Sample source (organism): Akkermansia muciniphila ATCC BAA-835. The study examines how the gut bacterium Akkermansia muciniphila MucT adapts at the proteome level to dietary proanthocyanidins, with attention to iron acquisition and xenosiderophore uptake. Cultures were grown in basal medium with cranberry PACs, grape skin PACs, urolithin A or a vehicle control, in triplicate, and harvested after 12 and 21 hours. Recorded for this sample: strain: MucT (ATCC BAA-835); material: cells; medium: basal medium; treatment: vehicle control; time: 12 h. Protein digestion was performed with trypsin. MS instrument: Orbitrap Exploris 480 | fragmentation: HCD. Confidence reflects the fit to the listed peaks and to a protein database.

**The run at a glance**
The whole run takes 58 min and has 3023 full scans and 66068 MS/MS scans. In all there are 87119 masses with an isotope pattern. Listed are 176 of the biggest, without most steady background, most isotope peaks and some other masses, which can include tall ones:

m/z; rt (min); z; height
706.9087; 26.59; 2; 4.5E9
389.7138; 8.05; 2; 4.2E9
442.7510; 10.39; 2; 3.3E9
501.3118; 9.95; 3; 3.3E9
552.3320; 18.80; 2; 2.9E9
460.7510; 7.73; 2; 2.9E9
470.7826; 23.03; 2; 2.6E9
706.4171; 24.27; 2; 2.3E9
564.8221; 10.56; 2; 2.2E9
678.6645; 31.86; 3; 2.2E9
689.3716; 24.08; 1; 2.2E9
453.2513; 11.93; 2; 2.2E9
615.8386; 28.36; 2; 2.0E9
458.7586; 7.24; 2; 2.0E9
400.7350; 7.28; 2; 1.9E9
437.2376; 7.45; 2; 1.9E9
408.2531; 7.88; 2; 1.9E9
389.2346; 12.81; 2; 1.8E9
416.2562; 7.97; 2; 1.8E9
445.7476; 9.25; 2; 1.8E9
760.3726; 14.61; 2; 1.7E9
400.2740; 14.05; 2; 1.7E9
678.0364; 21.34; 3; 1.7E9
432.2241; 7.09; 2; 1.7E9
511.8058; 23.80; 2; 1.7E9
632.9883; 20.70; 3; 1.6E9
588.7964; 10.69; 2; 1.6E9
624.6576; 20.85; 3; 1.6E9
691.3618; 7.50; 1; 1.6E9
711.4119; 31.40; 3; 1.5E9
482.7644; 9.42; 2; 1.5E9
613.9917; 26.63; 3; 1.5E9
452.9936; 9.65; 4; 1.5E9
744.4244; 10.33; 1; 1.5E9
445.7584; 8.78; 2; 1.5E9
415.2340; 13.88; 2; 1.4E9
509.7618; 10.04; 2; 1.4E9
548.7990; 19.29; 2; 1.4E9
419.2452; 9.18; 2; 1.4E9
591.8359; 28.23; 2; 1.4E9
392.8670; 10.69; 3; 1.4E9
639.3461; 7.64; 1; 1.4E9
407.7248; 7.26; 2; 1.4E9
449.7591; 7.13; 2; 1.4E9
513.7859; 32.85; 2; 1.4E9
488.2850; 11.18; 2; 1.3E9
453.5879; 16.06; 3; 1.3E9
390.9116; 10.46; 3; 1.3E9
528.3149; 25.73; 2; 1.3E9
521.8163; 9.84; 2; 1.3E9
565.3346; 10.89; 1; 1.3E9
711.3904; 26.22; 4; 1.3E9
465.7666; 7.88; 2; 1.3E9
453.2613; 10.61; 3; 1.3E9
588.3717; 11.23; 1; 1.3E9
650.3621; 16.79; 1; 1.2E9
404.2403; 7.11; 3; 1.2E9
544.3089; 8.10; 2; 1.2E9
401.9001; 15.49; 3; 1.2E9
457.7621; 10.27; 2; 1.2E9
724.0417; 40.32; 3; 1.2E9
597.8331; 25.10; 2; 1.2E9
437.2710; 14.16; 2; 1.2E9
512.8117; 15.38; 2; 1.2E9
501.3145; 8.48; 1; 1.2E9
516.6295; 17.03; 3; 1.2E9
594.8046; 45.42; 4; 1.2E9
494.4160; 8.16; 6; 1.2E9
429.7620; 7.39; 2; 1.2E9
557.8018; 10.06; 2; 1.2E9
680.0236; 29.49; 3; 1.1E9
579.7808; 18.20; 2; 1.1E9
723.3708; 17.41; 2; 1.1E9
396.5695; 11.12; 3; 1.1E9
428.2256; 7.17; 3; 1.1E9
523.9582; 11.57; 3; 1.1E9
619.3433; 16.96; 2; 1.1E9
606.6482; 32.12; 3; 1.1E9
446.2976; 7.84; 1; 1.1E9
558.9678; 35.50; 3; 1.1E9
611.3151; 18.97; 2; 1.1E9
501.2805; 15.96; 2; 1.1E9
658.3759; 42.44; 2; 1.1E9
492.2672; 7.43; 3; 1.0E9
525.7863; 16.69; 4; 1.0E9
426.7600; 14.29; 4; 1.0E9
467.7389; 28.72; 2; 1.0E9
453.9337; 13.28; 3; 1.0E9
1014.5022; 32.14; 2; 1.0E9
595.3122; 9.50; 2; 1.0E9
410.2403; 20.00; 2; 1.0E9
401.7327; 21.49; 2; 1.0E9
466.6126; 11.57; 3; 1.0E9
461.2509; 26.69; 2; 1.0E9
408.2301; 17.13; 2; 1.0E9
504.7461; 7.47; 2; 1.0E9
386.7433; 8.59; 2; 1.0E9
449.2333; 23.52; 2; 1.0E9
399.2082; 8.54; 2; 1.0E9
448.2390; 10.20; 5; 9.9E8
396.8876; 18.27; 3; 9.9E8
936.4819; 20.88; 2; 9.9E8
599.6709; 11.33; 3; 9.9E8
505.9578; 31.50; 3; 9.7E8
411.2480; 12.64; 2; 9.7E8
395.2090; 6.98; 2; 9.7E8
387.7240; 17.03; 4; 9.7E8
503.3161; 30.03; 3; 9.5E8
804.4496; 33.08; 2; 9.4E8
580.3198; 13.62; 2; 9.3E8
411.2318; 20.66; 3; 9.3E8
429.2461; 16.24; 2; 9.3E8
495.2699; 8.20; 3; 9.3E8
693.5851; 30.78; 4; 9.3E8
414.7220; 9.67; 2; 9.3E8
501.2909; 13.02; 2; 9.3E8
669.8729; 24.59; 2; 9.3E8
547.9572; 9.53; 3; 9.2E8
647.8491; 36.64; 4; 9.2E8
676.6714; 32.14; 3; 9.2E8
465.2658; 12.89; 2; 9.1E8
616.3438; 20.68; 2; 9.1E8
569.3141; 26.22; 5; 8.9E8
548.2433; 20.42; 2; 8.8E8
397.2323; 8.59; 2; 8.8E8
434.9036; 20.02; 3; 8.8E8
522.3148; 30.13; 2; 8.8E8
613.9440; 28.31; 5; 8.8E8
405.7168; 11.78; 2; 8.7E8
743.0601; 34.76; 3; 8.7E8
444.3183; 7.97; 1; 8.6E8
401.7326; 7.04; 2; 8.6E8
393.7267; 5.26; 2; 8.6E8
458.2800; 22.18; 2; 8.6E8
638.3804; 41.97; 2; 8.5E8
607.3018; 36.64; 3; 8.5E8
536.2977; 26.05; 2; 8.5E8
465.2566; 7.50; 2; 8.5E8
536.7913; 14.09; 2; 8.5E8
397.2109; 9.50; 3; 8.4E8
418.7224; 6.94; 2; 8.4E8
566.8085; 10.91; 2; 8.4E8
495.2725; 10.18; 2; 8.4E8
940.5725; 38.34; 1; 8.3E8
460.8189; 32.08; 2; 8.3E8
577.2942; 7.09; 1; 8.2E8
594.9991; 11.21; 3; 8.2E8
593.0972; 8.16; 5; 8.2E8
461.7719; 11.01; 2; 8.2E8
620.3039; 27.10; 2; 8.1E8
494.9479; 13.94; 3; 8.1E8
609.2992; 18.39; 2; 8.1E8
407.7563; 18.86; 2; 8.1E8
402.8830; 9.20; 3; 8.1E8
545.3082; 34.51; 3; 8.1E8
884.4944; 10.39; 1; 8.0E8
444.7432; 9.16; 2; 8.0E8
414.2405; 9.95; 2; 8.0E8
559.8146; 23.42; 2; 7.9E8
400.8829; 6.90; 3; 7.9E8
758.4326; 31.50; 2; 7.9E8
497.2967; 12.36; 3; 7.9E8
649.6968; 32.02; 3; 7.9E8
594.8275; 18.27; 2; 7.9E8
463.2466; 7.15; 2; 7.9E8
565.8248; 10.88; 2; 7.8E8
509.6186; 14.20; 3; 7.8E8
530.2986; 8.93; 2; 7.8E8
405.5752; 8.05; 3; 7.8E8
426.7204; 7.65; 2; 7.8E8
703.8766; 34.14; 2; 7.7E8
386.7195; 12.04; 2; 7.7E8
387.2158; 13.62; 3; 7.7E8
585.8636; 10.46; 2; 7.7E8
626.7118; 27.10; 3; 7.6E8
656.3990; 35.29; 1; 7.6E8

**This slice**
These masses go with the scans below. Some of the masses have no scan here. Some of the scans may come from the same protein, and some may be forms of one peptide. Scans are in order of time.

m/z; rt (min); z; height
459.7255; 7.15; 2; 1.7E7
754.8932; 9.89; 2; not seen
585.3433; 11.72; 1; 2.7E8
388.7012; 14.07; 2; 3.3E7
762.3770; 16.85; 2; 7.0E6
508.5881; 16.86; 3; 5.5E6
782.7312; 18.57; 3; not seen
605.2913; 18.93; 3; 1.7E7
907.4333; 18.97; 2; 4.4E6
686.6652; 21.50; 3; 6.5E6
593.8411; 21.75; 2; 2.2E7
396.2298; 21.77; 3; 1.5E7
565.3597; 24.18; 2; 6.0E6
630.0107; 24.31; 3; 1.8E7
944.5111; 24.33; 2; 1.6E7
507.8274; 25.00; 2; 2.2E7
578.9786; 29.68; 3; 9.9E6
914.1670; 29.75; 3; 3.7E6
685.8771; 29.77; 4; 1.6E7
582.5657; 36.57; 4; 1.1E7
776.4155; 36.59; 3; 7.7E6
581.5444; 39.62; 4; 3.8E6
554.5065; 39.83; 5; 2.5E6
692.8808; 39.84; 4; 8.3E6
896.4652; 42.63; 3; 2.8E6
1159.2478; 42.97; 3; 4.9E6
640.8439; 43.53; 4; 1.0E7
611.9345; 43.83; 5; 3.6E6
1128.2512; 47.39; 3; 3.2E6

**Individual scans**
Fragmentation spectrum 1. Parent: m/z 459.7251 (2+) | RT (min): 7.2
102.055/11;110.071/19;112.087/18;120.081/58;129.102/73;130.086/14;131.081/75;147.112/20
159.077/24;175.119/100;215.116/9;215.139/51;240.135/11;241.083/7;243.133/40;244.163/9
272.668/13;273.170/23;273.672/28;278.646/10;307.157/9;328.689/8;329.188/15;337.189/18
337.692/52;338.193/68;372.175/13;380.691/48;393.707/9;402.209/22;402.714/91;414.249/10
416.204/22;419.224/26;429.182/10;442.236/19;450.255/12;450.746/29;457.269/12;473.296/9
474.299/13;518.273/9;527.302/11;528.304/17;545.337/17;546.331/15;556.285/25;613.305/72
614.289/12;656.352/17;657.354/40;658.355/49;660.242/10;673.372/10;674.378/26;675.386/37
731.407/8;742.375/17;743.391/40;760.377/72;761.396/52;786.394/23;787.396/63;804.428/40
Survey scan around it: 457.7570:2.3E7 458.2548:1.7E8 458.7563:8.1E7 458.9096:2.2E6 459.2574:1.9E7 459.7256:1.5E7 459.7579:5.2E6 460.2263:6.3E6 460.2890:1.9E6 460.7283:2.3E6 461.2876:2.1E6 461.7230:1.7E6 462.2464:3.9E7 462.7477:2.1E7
Sequences that fit:
  SAFGHSGQK [near certain, 99%]
Peak annotations: a2 131.081 | y1-18 129.102 | y6 613.305 | y7 760.377 | imm. F 120.081 | y7(2+) 380.691 | y4 419.224 | y5 556.285 | b2 159.077 | y1 147.112 | imm. H 110.071 | y1-17 130.086 | y7-17(2+) 372.175 | y5(2+) 278.646 | y6(2+) 307.157

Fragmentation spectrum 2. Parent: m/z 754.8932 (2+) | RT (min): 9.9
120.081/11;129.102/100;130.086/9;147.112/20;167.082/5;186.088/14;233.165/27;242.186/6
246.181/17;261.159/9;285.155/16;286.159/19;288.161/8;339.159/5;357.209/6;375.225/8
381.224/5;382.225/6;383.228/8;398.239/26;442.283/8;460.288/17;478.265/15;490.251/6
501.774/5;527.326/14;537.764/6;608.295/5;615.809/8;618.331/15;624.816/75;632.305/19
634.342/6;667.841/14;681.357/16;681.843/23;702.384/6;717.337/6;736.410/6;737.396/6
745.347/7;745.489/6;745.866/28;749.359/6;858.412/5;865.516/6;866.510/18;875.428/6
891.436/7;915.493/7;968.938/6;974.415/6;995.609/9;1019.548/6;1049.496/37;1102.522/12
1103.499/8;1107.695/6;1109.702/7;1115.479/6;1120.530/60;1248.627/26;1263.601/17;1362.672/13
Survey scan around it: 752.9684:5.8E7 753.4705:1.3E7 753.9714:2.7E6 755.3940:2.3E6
Sequences that fit:
  FLKAC[Propionamide]QEKDEVK [very likely, 90%]
Peak annotations: y1-18 129.102 | y10(2+) 624.816 | y9 1120.530 | y8 1049.496 | a2 233.165 | y10 1248.627 | b11(2+) 681.843 | y1 147.112 | b10(2+) 632.305 | b4 460.288 | b10 1263.601 | y2 246.181 | y11(2+) 681.357 | b11 1362.672 | y9-18 1102.522 | imm. F 120.081 | b2 261.159 | y1-17 130.086 | y3 375.225 | b4-18 442.283 | y9-17 1103.499 | y10-18(2+) 615.809 | b7 891.436 | y4 490.251 | LK internal 242.186 | b8 1019.548 | y3-18 357.209 | b5 634.342 | y7-17 858.412

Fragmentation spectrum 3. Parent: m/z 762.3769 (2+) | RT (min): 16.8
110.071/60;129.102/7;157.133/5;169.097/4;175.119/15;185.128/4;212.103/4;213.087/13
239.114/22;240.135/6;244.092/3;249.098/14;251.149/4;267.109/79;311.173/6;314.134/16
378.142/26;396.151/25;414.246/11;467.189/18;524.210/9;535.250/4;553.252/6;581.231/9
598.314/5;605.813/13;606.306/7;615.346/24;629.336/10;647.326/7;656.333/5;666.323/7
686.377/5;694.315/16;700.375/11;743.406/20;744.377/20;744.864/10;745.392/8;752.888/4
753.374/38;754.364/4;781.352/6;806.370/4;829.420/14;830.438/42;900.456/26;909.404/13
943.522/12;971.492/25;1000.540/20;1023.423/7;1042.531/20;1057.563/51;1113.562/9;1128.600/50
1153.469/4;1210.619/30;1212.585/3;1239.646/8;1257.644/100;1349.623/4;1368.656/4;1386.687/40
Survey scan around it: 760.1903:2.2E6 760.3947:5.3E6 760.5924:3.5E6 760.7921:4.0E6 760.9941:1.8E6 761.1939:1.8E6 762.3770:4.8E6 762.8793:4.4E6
Sequences that fit:
  HEEAGGLSGAPLTER [near certain, 99%]
Peak annotations: y13 1257.644 | b2 267.109 | imm. H 110.071 | y11 1057.563 | y12 1128.600 | y8 830.438 | y14 1386.687 | precursor-18(2+) 753.374 | b3-18 378.142 | b3 396.151 | y5 615.346 | a2 239.114 | y7 743.406 | y10 1000.540 | b4 467.189 | b7 694.315 | y1 175.119 | b2-18 249.098 | b10 909.404 | y9 943.522 | b6 581.231 | b5 524.210 | a7 666.323 | b8 781.352 | y5-17 598.314 | y6 686.377 | AP internal 169.097 | b14 1349.623

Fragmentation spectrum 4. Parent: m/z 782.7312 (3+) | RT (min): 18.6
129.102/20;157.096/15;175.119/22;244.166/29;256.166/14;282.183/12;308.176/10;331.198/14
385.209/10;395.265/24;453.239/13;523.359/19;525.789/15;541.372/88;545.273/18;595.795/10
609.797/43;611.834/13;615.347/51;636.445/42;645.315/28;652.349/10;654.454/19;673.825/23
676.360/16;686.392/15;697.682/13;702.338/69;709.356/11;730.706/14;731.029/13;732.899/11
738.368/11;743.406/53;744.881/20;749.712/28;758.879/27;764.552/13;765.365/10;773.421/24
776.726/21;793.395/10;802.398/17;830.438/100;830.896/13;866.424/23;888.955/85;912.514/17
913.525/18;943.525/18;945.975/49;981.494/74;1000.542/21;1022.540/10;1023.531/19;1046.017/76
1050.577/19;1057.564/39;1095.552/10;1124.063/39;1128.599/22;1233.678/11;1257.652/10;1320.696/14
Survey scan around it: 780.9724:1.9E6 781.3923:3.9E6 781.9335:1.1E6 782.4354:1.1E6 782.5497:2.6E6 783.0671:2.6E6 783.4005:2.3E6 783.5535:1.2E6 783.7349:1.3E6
Relative to scan 3, the neutral mass is about 822.43 Da heavier. Recurring here: scan 3's y5, y7, y8, y9, y10, y11, y12 and y13.
Sequences that fit:
  VGVEANPRHEEAGGLSGAPLTER [near certain, 99%]
Peak annotations: y8 830.438 | y17(2+) 888.955 | y20(2+) 1046.017 | y19(2+) 981.494 | b14(2+) 702.338 | y7 743.406 | y5 615.347 | y18(2+) 945.975 | b11(2+) 609.797 | y11 1057.564 | y22(2+) 1124.063 | y22(3+) 749.712 | b12(2+) 645.315 | b15(2+) 758.879 | b18(2+) 866.424 | b13(2+) 673.825 | y1 175.119 | y12 1128.599 | y10 1000.542 | precursor-18(3+) 776.726 | a2 129.102 | b10(2+) 545.273 | y9 943.525 | b16(2+) 802.398 | b2 157.096 | b3 256.166 | y21(3+) 730.706 | y20(3+) 697.682 | APL internal 282.183 | y13 1257.652 | y21(2+) 1095.552 | b16-18(2+) 793.395 | b4 385.209 | y5(2+) 308.176

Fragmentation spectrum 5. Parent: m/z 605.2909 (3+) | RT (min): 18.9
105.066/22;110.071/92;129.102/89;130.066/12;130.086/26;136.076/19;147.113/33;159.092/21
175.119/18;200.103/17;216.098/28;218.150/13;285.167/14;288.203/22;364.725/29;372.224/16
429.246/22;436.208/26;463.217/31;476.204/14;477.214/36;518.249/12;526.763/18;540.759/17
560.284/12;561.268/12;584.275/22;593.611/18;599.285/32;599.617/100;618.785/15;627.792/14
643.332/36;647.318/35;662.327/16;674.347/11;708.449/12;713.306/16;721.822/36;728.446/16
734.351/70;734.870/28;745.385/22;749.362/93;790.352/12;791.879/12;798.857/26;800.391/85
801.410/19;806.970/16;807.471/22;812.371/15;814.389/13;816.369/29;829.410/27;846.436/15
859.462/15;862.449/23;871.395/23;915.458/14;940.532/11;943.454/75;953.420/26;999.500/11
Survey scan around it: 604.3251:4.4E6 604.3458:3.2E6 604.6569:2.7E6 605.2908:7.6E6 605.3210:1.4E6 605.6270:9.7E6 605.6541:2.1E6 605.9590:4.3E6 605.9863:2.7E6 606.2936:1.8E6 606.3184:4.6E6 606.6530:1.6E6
Sequences that fit:
  RQPFGGWNHSSMGPGAK [near certain, 99%]
Peak annotations: precursor-17(3+) 599.617 | imm. H 110.071 | y1-18 129.102 | b8 943.454 | y8 734.351 | b13(2+) 721.822 | b6 643.332 | y7 647.318 | y1 147.113 | precursor-18(3+) 599.285 | b7 829.410 | b15(2+) 798.857 | y9(2+) 436.208 | y1-17 130.086 | y5 429.246 | b10(2+) 584.275 | imm. W 159.092 | a7 801.410 | b9(2+) 540.759 | y4 372.224 | b13-17(2+) 713.306 | b11-18(2+) 618.785 | a8 915.458 | b2 285.167 | b11(2+) 627.792 | y2 218.150 | y6 560.284 | b15-17(2+) 790.352

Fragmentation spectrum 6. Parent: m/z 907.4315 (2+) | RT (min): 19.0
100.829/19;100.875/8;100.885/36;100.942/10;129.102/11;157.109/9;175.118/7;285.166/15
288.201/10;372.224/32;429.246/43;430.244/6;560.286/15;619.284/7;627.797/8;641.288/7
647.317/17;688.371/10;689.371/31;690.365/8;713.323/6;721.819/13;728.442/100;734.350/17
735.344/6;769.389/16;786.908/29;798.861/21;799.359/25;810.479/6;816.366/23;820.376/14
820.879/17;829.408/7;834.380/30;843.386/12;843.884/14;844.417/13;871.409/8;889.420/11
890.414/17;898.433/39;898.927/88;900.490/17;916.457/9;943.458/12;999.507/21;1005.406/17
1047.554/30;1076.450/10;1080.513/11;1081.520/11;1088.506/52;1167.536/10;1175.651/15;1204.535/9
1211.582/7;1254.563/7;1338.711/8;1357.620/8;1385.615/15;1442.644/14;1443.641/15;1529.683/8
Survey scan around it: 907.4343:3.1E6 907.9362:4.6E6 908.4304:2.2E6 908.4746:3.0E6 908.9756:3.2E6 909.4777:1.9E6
Same neutral mass as scan 5, in a different charge state and at about the same time. The peaks in common include scan 5's b11(2+), b13(2+), b15(2+), y4, y5, y6, y7 and y8.
Sequences that fit:
  RQPFGGWNHSSMGPGAK [near certain, 99%]
Peak annotations: precursor-17(2+) 898.927 | y5 429.246 | precursor-18(2+) 898.433 | y4 372.224 | b16(2+) 834.380 | b15(2+) 13C 799.359 | b15(2+) 798.861 | y7 647.317 | y8 734.350 | y16-17(2+) 820.879 | b2 285.166 | y6 560.286 | b13 13C 1443.641 | b12 1385.615 | b13 1442.644 | y16-18(2+) 820.376 | b13(2+) 721.819 | b8 943.458 | b9 13C 1081.520 | b9 1080.513 | y1-18 129.102 | b10 1167.536 | b11(2+) 627.797 | a12 1357.620 | y15 1529.683 | y9 871.409 | b11 1254.563 | b7 829.408 | b11-17(2+) 619.284

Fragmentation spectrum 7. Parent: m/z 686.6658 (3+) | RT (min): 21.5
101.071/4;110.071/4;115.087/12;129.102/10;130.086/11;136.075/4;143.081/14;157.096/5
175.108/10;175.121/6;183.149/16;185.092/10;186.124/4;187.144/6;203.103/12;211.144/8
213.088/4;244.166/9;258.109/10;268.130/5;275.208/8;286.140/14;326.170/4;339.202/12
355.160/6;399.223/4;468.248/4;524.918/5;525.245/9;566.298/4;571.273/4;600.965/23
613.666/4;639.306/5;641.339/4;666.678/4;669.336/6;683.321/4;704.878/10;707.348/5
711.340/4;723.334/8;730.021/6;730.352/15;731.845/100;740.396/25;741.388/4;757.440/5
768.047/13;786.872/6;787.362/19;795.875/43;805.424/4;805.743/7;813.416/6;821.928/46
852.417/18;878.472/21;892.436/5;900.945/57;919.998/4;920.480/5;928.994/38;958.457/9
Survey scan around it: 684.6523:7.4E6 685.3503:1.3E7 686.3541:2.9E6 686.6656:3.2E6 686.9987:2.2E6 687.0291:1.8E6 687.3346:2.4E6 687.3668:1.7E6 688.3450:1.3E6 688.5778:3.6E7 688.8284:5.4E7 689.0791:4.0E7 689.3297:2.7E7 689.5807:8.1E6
Sequences that fit:
  AADPIQPSHYRDAFANER [near certain, 99%]
Peak annotations: y12(2+) 731.845 | y15(2+) 900.945 | y13(2+) 795.875 | y15(3+) 600.965 | y13-17(2+) 787.362 | y14(2+) 852.417 | PI-28 internal 183.149 | b2 143.081 | a2 115.087 | PIQ internal 339.202 | PS internal 185.092 | b3 258.109 | y16(2+) 958.457 | PI internal 211.144 | y12-17(2+) 723.334 | y13-18(2+) 786.872 | b4 355.160 | y1 175.121 | y16(3+) 639.306 | y6 707.348 | y15-17(2+) 892.436 | PS-28 internal 157.096 | DPI internal 326.170 | imm. Y 136.075 | imm. H 110.071 | imm. Q 101.071 | DP internal 213.088 | y9(2+) 571.273 | y11(2+) 683.321 | b5 468.248

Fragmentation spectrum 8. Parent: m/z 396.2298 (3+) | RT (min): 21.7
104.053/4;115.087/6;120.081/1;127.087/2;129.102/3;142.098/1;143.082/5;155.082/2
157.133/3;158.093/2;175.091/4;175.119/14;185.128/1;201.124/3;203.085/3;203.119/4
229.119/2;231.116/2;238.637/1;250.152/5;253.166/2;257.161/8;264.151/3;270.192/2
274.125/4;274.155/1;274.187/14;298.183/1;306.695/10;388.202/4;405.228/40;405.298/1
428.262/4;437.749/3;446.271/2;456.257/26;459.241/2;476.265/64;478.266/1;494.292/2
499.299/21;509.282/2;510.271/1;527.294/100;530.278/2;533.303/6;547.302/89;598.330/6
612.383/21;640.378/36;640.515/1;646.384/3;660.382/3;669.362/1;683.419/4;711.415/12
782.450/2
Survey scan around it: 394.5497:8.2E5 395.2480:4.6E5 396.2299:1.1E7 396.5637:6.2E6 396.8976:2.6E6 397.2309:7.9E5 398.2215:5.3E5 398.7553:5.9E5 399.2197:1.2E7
Sequences that fit:
  IRGEAIAAMVR [near certain, 99%]
Peak annotations: b5 527.294 | y5 547.302 | y4 476.265 | y3 405.228 | b6 640.378 | b4 456.257 | a5 499.299 | a6 612.383 | y1 175.119 | y2 274.187 | b7 711.415 | y2-17 257.161 | AA-28 internal 115.087 | AA internal 143.082 | imm. M 104.053 | y3-17 388.202 | a7 683.419 | AM-28 internal 175.091 | a4 428.262 | y3(2+) 203.119 | AI-28 internal 157.133 | AM internal 203.085 | y6 660.382 | b5(2+) 264.151 | b2-17 253.166 | b2-17(2+) 127.087 | MV internal 231.116 | b8 782.450 | b5-18 509.282 | b2 270.192 | y5-17 530.278 | y1-17 158.093 | y4(2+) 238.637 | AI internal 185.128 | b5-17 510.271 | y5(2+) 274.155

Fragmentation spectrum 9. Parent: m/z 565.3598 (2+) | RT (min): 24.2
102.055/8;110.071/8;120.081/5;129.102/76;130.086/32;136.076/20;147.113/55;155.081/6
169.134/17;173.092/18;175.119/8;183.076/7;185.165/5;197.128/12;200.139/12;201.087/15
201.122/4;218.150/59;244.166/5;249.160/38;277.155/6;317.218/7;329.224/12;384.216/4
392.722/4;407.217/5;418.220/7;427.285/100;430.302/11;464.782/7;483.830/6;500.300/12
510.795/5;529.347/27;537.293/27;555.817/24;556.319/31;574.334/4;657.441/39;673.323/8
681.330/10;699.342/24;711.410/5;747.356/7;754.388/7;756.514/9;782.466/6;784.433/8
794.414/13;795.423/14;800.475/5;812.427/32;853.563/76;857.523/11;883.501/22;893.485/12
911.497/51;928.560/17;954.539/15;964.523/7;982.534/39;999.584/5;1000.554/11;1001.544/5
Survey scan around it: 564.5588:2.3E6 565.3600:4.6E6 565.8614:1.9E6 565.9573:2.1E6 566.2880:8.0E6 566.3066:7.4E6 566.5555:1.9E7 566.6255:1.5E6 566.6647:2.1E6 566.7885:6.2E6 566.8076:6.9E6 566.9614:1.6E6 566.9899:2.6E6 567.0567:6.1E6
Sequences that fit:
  YIPVKGILAR [near certain, 99%]
Peak annotations: y8(2+) 427.285 | y8 853.563 | y6 657.441 | a2 249.160 | y5 529.347 | imm. Y 136.076 | y6(2+) 329.224 | y7 756.514 | y1 175.119 | y9(2+) 483.830 | b2 277.155

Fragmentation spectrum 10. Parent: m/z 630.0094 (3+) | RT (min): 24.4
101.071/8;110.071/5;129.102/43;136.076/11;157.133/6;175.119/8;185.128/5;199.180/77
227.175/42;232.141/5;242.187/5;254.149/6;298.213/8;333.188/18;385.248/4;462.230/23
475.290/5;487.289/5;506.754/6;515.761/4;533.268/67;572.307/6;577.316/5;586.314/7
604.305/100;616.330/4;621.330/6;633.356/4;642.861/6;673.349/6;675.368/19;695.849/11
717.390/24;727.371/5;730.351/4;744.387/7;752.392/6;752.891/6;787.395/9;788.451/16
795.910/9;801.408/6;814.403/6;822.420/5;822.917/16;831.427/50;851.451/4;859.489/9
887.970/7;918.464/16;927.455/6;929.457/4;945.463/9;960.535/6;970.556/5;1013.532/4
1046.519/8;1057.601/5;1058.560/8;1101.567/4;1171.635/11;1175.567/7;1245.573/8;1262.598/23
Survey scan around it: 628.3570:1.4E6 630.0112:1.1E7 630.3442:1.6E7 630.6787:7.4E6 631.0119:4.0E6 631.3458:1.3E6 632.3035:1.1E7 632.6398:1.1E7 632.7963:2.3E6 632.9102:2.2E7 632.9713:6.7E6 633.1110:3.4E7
Sequences that fit:
  LLASLKSEQSNLAAETGR [near certain, 99%]
Peak annotations: y6 604.305 | a2 199.180 | y5 533.268 | y8 831.427 | b2 227.175 | y7 717.390 | y4 462.230 | y12 1262.598 | y3 333.188 | y16-17(2+) 822.917 | y9 918.464 | y13(2+) 695.849 | b11 1171.635 | y15-17(2+) 787.395 | y15(2+) 795.910 | y10 1046.519 | y12-17 1245.573 | b3 298.213 | imm. Q 101.071 | y1 175.119 | y11 1175.567 | b11(2+) 586.314 | y17(2+) 887.970 | y8-17 814.403 | b12(2+) 642.861 | y14(2+) 13C 752.891 | y14(2+) 752.392 | LA-28 internal 157.133 | LK internal 242.187 | LA internal 185.128 | b11-18(2+) 577.316 | y16-18(2+) 822.420 | b9 970.556 | y2 232.141 | b4 385.248
Probably mixed in: KSDLQTQQTALAELQSK/3 at m/z 630.34, with y4 475.290 | b5 572.307 | b6 673.349 | y6 675.368 | y7 788.451 | b7 801.408 | y8 859.489 | y9 960.535

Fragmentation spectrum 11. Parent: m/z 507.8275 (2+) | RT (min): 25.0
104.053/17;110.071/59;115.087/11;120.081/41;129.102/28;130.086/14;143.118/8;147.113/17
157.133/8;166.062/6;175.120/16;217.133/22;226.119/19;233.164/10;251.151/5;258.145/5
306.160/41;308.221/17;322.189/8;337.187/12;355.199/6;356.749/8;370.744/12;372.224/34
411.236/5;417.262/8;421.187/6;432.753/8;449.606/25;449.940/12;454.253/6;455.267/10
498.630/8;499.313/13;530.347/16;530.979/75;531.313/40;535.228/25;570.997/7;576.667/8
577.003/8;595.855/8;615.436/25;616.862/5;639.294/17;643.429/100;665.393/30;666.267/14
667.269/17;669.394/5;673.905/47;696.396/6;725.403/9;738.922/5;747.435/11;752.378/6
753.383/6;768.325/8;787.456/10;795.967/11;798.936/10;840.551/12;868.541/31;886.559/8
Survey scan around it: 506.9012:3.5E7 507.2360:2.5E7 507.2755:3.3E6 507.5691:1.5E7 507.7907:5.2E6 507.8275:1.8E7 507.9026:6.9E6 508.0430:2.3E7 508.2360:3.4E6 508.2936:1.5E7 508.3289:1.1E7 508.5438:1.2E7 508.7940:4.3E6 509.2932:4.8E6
Sequences that fit:
  LFRLIPQK [near certain, 99%]
Peak annotations: b5 643.429 | imm. F 120.081 | y3 372.224 | b7 868.541 | y1-18 129.102 | a5 615.436 | y1 147.113 | b4 530.347 | y1-17 130.086 | precursor-17(2+) 499.313 | b6(2+) 370.744 | a7 840.551 | a2 233.164 | b3 417.262 | y3-17 355.199 | y2-17 258.145
Probably mixed in: IAHMGELTMNDMR/3 at m/z 506.90, with y1 175.120 | y2 306.160 | b3 322.189 | y3 421.187 | y4 535.228 | b6 639.294 | y5 666.267 | b7 752.378

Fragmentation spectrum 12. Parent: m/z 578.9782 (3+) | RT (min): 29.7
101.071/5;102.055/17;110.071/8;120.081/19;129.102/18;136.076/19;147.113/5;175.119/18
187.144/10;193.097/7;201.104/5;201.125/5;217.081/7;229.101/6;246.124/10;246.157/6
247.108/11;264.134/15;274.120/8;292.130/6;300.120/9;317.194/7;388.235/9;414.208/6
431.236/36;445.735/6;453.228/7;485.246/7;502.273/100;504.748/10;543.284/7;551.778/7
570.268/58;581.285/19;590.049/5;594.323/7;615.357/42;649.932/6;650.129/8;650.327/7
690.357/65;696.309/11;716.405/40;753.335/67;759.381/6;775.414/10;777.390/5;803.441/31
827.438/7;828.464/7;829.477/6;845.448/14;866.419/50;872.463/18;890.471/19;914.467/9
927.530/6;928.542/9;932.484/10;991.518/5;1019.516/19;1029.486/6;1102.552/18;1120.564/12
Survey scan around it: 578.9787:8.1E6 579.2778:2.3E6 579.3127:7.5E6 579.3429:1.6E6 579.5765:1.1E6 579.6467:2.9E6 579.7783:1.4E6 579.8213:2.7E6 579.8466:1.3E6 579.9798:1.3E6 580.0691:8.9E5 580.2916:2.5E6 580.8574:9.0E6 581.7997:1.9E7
Sequences that fit:
  FLRGTDISETLANAAR [near certain, 99%]
Peak annotations: y5 502.273 | b6 690.357 | y6 615.357 | y7 716.405 | y4 431.236 | b7 803.441 | imm. F 120.081 | b9 1019.516 | b8 890.471 | y1 175.119 | b8-18 872.463 | b10-18 1102.552 | imm. E 102.055 | y8 845.448 | b10 1120.564 | y9 932.484 | y9-18 914.467 | b10-18(2+) 551.778 | TD internal 217.081 | y3 317.194 | y8-18 827.438 | y5-17 485.246 | y4-17 414.208 | y2 246.157 | a9 991.518 | IS internal 201.125
Probably mixed in: QYLGDQFRM/2 at m/z 579.28, with b2 292.130 | y3 453.228 | y4 581.285 | y5 696.309 | y6 753.335 | y7 866.419 | y8 1029.486

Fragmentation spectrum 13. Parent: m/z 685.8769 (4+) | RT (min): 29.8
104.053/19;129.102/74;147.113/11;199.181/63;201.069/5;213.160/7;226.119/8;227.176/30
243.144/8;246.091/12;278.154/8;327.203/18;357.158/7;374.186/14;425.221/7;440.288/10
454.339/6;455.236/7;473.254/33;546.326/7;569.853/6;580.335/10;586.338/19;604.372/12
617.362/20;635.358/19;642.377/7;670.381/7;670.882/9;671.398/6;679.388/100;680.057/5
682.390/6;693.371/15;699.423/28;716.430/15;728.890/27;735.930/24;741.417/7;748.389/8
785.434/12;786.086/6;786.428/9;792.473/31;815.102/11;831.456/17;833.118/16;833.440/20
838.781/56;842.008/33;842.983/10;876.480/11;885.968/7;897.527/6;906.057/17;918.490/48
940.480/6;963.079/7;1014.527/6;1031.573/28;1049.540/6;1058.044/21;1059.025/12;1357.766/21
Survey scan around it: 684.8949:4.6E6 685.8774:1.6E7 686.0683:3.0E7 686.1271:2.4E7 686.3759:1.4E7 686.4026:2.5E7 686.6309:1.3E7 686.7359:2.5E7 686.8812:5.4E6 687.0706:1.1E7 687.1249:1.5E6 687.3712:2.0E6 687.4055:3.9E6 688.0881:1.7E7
Sequences that fit:
  LLASLKSEQSNLAAETGRHVPIFMK [near certain, 99%]
Peak annotations: y1-18 129.102 | a2 199.181 | y23(3+) 838.781 | b2 227.176 | y13(2+) 728.890 | y19(2+) 1058.044 | y15-18(2+) 833.440 | y5 635.358 | imm. M 104.053 | y12(2+) 693.371 | y14(2+) 785.434 | y1 147.113 | y22(3+) 815.102 | y24(3+) 876.480 | y21(3+) 13C 786.428 | y20(3+) 748.389 | y2 278.154 | y16(2+) 885.968 | y3 425.221 | y18(2+) 1014.527 | y21(3+) 786.086
Probably mixed in: MNKVLIPTKLSDVAANTLK/3 at m/z 686.07, with b2 246.091 | b3 374.186 | b4 473.254 | y5 546.326 | b5 586.338 | y6 617.362 | b6 699.423 | y7 716.430 | y8 831.456 | b8 897.527 | y9 918.490 | y10 1031.573 | y13 1357.766

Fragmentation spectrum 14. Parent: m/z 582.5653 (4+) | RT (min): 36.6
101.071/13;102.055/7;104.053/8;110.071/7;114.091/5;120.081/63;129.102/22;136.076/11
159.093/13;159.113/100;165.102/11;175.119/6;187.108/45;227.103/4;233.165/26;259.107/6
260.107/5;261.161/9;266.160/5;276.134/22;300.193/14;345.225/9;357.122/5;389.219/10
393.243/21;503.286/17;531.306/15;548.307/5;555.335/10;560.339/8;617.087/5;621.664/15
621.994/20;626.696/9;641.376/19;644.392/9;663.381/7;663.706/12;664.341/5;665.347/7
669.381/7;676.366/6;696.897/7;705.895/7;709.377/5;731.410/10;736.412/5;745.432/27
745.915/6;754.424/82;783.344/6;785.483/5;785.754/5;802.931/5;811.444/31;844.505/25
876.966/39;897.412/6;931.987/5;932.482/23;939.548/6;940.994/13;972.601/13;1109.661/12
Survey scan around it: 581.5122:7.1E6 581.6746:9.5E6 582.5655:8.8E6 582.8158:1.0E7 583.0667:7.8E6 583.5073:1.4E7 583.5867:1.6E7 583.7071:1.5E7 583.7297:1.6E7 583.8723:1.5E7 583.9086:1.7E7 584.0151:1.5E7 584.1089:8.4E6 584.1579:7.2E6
Sequences that fit:
  SVLFQMNPETAHKVTLWGLR [near certain, 99%]
Peak annotations: a2 159.113 | y13(2+) 754.424 | imm. F 120.081 | b2 187.108 | y15(2+) 876.966 | y14(2+) 811.444 | y6 745.432 | LF-28 internal 233.165 | y7 844.505 | y16-17(2+) 932.482 | FQ internal 276.134 | y11(2+) 641.376 | y13(3+) 503.286 | y4 531.306 | b3 300.193 | y8 972.601 | imm. Q 101.071 | y16(2+) 940.994 | imm. W 159.093 | y9 1109.661 | LFQ internal 389.219 | y9(2+) 555.335 | LF internal 261.161 | y5 644.392 | y3 345.225 | imm. M 104.053 | y12(2+) 705.895 | imm. E 102.055 | y12-18(2+) 696.897 | imm. H 110.071 | y1 175.119 | y13-17(2+) 745.915 | y14-17(2+) 802.931 | y16-18(2+) 931.987 | HK internal 266.160 | PETAHK internal 664.341 | QM internal 260.107 | PE internal 227.103

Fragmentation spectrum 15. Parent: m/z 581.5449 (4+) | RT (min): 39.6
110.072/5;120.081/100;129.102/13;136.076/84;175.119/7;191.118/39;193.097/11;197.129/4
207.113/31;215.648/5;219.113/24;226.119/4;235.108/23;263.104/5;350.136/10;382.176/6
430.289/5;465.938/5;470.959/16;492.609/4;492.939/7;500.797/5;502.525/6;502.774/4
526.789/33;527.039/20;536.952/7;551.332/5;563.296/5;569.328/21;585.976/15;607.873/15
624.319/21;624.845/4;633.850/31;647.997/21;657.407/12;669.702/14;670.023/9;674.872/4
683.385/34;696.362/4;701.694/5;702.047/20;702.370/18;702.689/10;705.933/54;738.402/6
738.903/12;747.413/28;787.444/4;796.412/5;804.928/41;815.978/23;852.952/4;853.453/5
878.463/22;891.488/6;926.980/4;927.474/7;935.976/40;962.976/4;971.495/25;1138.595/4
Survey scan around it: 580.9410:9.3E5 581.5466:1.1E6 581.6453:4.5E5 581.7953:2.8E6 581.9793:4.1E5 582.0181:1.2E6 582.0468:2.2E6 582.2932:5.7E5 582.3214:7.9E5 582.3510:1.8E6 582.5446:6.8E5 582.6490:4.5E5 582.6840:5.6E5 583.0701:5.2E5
Sequences that fit:
  FAYADFDQVEHALVTADRVR [near certain, 99%]
Peak annotations: imm. F 120.081 | imm. Y 136.076 | y14(2+) 804.928 | y16(2+) 935.976 | a2 191.118 | y12(2+) 683.385 | AY-28 internal 207.113 | y11(2+) 633.850 | y13(2+) 747.413 | y17(2+) 971.495 | b2 219.113 | AY internal 235.108 | y15(2+) 878.463 | y17(3+) 647.997 | y16(3+) 624.319 | y10(2+) 569.328 | y15(3+) 585.976 | y13-17(2+) 738.903 | YAD internal 350.136 | y14(3+) 536.952 | y1 175.119 | y13-18(2+) 738.402 | b3 382.176 | y14-17(2+) 796.412 | DF internal 263.104 | y9(2+) 500.797 | y3(2+) 215.648 | y3 430.289 | imm. H 110.072 | y12-17(2+) 674.872 | y11-18(2+) 624.845 | y17-17(2+) 962.976

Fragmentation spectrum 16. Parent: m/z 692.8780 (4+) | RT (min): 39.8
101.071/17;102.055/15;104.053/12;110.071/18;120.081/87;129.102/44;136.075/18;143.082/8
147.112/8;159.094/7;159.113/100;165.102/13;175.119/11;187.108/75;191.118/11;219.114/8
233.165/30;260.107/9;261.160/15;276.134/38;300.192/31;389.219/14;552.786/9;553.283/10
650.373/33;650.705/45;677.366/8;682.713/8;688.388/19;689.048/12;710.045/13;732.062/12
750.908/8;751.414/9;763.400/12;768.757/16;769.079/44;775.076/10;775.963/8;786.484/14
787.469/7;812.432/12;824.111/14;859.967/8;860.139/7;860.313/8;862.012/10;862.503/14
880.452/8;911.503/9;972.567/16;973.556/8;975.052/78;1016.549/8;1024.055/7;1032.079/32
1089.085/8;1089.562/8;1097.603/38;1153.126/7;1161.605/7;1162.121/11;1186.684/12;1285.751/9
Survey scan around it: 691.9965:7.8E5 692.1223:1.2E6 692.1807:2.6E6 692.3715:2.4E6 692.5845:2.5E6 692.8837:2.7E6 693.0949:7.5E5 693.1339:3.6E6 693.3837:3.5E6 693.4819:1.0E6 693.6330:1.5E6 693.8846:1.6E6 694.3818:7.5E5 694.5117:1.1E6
Relative to scan 14, the neutral mass is about 441.25 Da heavier. The peaks in common include that scan's b2 and b3. Shifted by that mass, divided by the ion's charge: scan 14's y3 to 786.484 (y7 here), y4 to 972.567 (y8 here), y6 to 1186.684 (y10 here), y7 to 1285.751 (y11 here), y9(2+) to 775.963 (y13(2+) here).
Sequences that fit:
  SVLFQMNPETAHKVTLWGLRLAEK [near certain, 99%]
Peak annotations: a2 159.113 | imm. F 120.081 | y17(2+) 975.052 | b2 187.108 | y17(3+) 13C 650.705 | y1-18 129.102 | FQ internal 276.134 | y19(2+) 1097.603 | y17(3+) 650.373 | y18(2+) 1032.079 | b3 300.192 | LF-28 internal 233.165 | y18(3+) 688.388 | imm. H 110.071 | imm. Q 101.071 | y8 972.567 | imm. E 102.055 | LF internal 261.160 | y7 786.484 | LFQ internal 389.219 | y19(3+) 732.062 | imm. M 104.053 | y10 1186.684 | y15(2+) 862.012 | y11 1285.751 | QM internal 260.107 | y13(2+) 775.963 | y19-17(2+) 1089.085 | y1 147.112 | y20(2+) 1161.605 | imm. W 159.094 | y20-17(2+) 1153.126

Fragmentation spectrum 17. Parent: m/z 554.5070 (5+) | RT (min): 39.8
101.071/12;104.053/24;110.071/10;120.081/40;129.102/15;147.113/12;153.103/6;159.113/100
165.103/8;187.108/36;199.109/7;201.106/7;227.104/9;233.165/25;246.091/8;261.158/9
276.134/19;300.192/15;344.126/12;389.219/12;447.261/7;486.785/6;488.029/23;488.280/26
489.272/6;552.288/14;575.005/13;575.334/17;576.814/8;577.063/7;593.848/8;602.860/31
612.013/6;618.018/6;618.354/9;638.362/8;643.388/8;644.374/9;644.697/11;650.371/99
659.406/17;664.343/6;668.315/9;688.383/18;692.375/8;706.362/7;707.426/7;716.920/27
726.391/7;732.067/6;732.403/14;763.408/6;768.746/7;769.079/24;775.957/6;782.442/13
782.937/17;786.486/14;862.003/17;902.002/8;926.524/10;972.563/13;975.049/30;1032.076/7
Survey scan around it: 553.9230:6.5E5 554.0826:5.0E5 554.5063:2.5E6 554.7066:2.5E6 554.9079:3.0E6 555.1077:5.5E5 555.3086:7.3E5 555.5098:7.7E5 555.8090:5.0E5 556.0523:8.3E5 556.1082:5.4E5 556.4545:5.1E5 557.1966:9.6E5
The same neutral mass as scan 16, at another charge and at about the same time. Shared peaks include scan 16's y8, y13(2+), y15(2+), y17(2+), y17(3+), y18(2+), y18(3+) and y19(3+).
Sequences that fit:
  SVLFQMNPETAHKVTLWGLRLAEK [near certain, 99%]
Peak annotations: a2 159.113 | y17(3+) 650.371 | imm. F 120.081 | b2 187.108 | y17(2+) 975.049 | LF-28 internal 233.165 | imm. M 104.053 | FQ internal 276.134 | y18(3+) 688.383 | y15(2+) 862.003 | y1-18 129.102 | b3 300.192 | y7 786.486 | y19(3+) 13C 732.403 | y8 972.563 | y15(3+) 575.005 | LFQ internal 389.219 | imm. Q 101.071 | y1 147.113 | imm. H 110.071 | y16(2+) 926.524 | PE internal 227.104 | LF internal 261.158 | y16(3+) 13C 618.354 | MN internal 246.091 | y10(2+) 593.848 | y11(2+) 643.388 | b6 706.362 | PE-28 internal 199.109 | y18(2+) 1032.076 | b4 447.261 | y12(2+) 707.426 | y13(2+) 775.957 | y16(3+) 618.018 | PETAHK internal 664.343 | y8(2+) 486.785 | y19(3+) 732.067

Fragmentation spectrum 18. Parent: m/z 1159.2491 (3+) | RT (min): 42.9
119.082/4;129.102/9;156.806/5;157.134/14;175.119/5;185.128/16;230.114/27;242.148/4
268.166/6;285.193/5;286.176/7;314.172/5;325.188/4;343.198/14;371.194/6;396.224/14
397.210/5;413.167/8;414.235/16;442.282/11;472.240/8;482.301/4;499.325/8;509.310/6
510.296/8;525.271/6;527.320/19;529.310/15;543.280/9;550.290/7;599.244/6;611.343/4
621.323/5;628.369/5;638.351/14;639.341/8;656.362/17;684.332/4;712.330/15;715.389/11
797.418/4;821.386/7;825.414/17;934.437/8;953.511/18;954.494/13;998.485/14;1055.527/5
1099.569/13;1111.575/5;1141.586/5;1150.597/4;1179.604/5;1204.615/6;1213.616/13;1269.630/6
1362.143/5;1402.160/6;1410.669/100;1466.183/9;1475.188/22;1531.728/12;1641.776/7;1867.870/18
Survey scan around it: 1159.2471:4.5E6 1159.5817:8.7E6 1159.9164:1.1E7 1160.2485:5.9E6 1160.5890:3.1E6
Sequences that fit:
  ALTQLEPGEEWLLKPEPSEDNPC[Propionamide]LWSPGIR [likely, 70%]
Peak annotations: TQ internal 230.114 | b5 527.320 | y16 1867.870 | b6 656.362 | b4 414.235 | b2 185.128 | PGEEWL internal 712.330 | y5 529.310 | a2 157.134 | b4-18 396.224 | LTQ internal 343.198 | b6-18 638.351 | y17(2+) 998.485 | y10 1213.616 | y9 1099.569 | y4 442.282 | y6 715.389 | EPGE internal 413.167 | a5 499.325 | TQLE internal 472.240 | b6-17 639.341 | b5-17 510.296 | y16(2+) 934.437 | y14(2+) 821.386 | y14 1641.776 | y9(2+) 550.290 | b3 286.176 | b5-18 509.310 | PGEEW internal 599.244 | QLE internal 371.194 | b3-18 268.166 | y20(2+) 1204.615 | b4-17 397.210 | a6 628.369 | y1 175.119 | y19(2+) 1111.575 | LTQ-18 internal 325.188 | QL internal 242.148

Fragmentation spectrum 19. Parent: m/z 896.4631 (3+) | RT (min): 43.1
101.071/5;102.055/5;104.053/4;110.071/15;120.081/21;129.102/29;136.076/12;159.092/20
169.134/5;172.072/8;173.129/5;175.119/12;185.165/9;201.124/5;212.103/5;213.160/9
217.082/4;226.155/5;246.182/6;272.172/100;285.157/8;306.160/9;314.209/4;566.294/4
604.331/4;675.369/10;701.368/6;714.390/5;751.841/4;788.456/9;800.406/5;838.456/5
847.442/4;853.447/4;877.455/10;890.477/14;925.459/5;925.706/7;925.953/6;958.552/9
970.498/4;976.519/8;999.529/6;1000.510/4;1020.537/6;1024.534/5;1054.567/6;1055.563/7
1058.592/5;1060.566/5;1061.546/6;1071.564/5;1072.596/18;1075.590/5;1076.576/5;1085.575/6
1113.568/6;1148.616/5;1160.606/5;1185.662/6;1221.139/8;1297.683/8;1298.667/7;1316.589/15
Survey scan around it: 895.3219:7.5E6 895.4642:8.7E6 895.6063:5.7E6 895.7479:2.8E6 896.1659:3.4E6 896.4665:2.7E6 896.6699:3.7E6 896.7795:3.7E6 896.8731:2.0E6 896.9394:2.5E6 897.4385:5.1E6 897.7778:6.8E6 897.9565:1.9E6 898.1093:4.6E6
Sequences that fit:
  DTDWSLRQNAEWINGLIAAEKEK [very likely, 90%]
Peak annotations: y1-18 129.102 | imm. W 159.092 | y10 1072.596 | b11 1316.589 | y6 675.369 | y7 788.456 | y9 958.552 | y17-18(2+) 976.519 | ING internal 285.157 | y10-17 1055.563 | y11 1185.662 | y19(2+) 1085.575 | y19-18(2+) 1076.576 | imm. E 102.055 | imm. Q 101.071 | b12(2+) 751.841 | y5 604.331 | b2 217.082

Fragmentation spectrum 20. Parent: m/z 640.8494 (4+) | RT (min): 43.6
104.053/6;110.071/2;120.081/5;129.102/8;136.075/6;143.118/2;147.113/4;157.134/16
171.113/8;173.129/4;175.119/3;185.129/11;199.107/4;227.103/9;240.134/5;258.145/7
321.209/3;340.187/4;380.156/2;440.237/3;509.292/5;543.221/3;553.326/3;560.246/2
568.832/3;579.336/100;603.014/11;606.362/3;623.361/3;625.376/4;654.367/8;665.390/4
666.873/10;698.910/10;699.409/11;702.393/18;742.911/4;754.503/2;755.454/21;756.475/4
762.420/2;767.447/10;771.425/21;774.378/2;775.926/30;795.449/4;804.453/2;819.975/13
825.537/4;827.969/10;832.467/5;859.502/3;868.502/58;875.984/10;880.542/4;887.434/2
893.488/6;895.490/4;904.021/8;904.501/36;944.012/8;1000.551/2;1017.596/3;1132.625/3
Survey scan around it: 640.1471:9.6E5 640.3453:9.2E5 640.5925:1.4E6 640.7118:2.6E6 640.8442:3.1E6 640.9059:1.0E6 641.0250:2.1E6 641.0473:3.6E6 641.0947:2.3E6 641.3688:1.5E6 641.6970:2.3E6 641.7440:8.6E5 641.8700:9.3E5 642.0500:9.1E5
Sequences that fit:
  AGGPNYLTMLGSWEEKALPQKLR with an M+1 precursor [very likely, 90%]
Peak annotations: y13(2+) 771.425 | y14(2+) 827.969 | y16(2+) 944.012 | y15(2+) 893.488 | imm. Y 136.075 | imm. M 104.053 | y7 825.537 | y12(2+) 742.911 | y1 175.119 | y5(2+) 321.209 | y10(2+) 606.362 | b6-17 543.221 | b6 560.246 | b5-17 380.156 | y17(2+) 1000.551 | y13-18(2+) 762.420 | b8 774.378

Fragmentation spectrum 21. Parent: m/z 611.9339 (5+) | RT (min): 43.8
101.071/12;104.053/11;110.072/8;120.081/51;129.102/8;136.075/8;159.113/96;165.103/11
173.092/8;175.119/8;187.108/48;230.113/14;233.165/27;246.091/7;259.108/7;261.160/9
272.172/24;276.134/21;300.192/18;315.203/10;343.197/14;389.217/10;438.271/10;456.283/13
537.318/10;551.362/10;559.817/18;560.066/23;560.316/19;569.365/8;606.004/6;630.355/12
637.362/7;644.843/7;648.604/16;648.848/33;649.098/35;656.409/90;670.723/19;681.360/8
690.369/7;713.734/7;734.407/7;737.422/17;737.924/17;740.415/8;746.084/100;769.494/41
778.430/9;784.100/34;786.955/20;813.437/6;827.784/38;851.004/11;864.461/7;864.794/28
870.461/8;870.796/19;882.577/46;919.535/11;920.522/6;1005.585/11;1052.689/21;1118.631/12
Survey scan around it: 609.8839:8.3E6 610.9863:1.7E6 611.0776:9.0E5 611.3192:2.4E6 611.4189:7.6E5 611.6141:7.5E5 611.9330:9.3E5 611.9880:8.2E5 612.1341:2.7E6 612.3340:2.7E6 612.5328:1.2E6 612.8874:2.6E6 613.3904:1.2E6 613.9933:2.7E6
Compared with scan 17, this peptide measures about 287.13 Da heavier. Shared peaks include that scan's b2 and b3. Shifted by that mass, divided by the ion's charge: scan 17's y8(2+) to 630.355 (y10(2+) here), y10(2+) to 737.422 (y12(2+) here), y11(2+) to 786.955 (y13(2+) here), y12(2+) to 851.004 (y14(2+) here), y13(2+) to 919.535 (y15(2+) here).
Sequences that fit:
  SVLFQMNPETAHKVTLWGLRLAEKMR [near certain, 99%]
Peak annotations: y19(3+) 746.084 | a2 159.113 | imm. F 120.081 | b2 187.108 | y21(3+) 827.784 | y20(3+) 784.100 | LF-28 internal 233.165 | FQ internal 276.134 | y13(2+) 786.955 | y17(3+) 670.723 | y22(3+) 13C 870.796 | b3 300.192 | y12(2+) 13C 737.924 | y12(2+) 737.422 | y10(2+) 630.355 | imm. Q 101.071 | y19(2+) 1118.631 | y14(2+) 851.004 | imm. M 104.053 | y15(2+) 919.535 | y17(2+) 1005.585 | LFQ internal 389.217 | y9(2+) 537.318 | LF internal 261.160 | y1 175.119 | y22(3+) 870.461 | imm. H 110.072 | y18(3+) 713.734 | MN internal 246.091
Probably mixed in: TAGLLLPLLSAR/2 at m/z 612.89, with b2 173.092 | b3 230.113 | b4 343.197 | b5 456.283 | b6 569.365 | y6 656.409 | y7 769.494 | y8 882.577 | y10 1052.689

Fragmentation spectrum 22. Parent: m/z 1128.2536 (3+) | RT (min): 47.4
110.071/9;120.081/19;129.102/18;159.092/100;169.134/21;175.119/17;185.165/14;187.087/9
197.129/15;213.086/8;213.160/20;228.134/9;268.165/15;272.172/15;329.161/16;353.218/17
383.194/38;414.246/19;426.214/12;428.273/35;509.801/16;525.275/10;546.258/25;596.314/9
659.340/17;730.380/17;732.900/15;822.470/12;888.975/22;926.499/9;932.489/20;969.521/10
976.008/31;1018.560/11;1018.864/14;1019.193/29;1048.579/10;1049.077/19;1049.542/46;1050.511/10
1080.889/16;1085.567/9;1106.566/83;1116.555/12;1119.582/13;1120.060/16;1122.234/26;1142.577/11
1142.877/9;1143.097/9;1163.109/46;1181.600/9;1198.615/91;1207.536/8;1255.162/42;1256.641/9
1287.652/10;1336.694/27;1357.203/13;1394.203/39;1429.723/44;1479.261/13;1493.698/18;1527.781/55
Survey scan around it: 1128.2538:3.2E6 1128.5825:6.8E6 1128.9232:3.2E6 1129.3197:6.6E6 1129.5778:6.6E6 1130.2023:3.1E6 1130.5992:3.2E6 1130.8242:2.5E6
Sequences that fit:
  AAWPVADYIAINFSSPNTPGLRDLQAAEPAAR [very likely, 90%]
Peak annotations: imm. W 159.092 | y23(2+) 1198.615 | y21(2+) 1106.566 | y29(2+) 1527.781 | y22(2+) 1163.109 | y20(2+) 1049.542 | y27(2+) 1429.723 | y24(2+) 1255.162 | y26(2+) 1394.203 | PVAD internal 383.194 | y19(2+) 976.008 | y29(3+) 13C 1019.193 | y25(2+) 1336.694 | precursor-18(3+) 1122.234 | PVADY internal 546.258 | y17(2+) 888.975 | PV-28 internal 169.134 | y18(2+) 932.489 | imm. F 120.081 | y4 414.246 | y1 175.119 | PVADYI internal 659.340 | b3 329.161 | y30(3+) 1080.889 | PVA internal 268.165 | y14(2+) 732.900 | PV internal 197.129 | y29(3+) 1018.864 | y28(2+) 1479.261 | b4 426.214 | b5 525.275 | y9 926.499 | b6 596.314 | IN internal 228.134

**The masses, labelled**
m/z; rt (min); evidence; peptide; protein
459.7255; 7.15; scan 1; SAFGHSGQK; L-glutamate gamma-semialdehyde dehydrogenase (B2UPA5)
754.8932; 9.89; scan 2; FLKAC[Propionamide]QEKDEVK; L-glutamate gamma-semialdehyde dehydrogenase (B2UPA5)
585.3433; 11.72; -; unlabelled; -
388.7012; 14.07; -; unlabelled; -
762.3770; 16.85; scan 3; HEEAGGLSGAPLTER; pyrD
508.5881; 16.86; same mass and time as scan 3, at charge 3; HEEAGGLSGAPLTER; pyrD
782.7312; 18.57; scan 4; VGVEANPRHEEAGGLSGAPLTER; pyrD
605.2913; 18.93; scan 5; RQPFGGWNHSSMGPGAK; L-glutamate gamma-semialdehyde dehydrogenase (B2UPA5)
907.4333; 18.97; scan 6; RQPFGGWNHSSMGPGAK; L-glutamate gamma-semialdehyde dehydrogenase (B2UPA5)
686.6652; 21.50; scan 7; AADPIQPSHYRDAFANER; L-glutamate gamma-semialdehyde dehydrogenase (B2UPA5)
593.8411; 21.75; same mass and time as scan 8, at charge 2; IRGEAIAAMVR; L-glutamate gamma-semialdehyde dehydrogenase (B2UPA5)
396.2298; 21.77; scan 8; IRGEAIAAMVR; L-glutamate gamma-semialdehyde dehydrogenase (B2UPA5)
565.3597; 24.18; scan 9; YIPVKGILAR; L-glutamate gamma-semialdehyde dehydrogenase (B2UPA5)
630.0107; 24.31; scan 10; LLASLKSEQSNLAAETGR; pyrD
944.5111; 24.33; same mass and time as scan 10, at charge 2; LLASLKSEQSNLAAETGR; pyrD
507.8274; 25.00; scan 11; LFRLIPQK; pyrD
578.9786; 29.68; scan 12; FLRGTDISETLANAAR; L-glutamate gamma-semialdehyde dehydrogenase (B2UPA5)
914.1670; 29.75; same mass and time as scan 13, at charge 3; LLASLKSEQSNLAAETGRHVPIFMK; pyrD
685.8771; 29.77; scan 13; LLASLKSEQSNLAAETGRHVPIFMK; pyrD
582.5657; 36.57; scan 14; SVLFQMNPETAHKVTLWGLR; pyrD
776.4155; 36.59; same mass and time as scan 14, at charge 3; SVLFQMNPETAHKVTLWGLR; pyrD
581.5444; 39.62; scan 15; FAYADFDQVEHALVTADRVR; L-glutamate gamma-semialdehyde dehydrogenase (B2UPA5)
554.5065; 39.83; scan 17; SVLFQMNPETAHKVTLWGLRLAEK; pyrD
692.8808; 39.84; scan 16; SVLFQMNPETAHKVTLWGLRLAEK; pyrD
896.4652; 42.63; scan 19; DTDWSLRQNAEWINGLIAAEKEK; L-glutamate gamma-semialdehyde dehydrogenase (B2UPA5)
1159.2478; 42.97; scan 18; ALTQLEPGEEWLLKPEPSEDNPC[Propionamide]LWSPGIR (uncertain); L-glutamate gamma-semialdehyde dehydrogenase (B2UPA5), if the peptide is right
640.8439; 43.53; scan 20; AGGPNYLTMLGSWEEKALPQKLR with an M+1 precursor; L-glutamate gamma-semialdehyde dehydrogenase (B2UPA5)
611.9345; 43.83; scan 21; SVLFQMNPETAHKVTLWGLRLAEKMR; pyrD
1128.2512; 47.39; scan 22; AAWPVADYIAINFSSPNTPGLRDLQAAEPAAR; pyrD

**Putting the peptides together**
- Scans 1, 2, 5, 6, 7, 8, 9, 12, 15, 19 and 20: 10 peptides of L-glutamate gamma-semialdehyde dehydrogenase (Amuc_2066, B2UPA5). These scans cover residues 465-476, 486-526, 561-580, 605-615, 787-795, 958-997, 1054-1063 and 1128-1143 of its 1193 residues. Scan 18 may belong here too.
- Scans 3, 4, 10, 11, 13, 14, 16, 17, 21 and 22: 9 peptides of Dihydroorotate dehydrogenase (quinone) (pyrD, B2UNA2). These scans cover residues 11-36, 103-110, 165-221 and 256-278 of its 348 residues.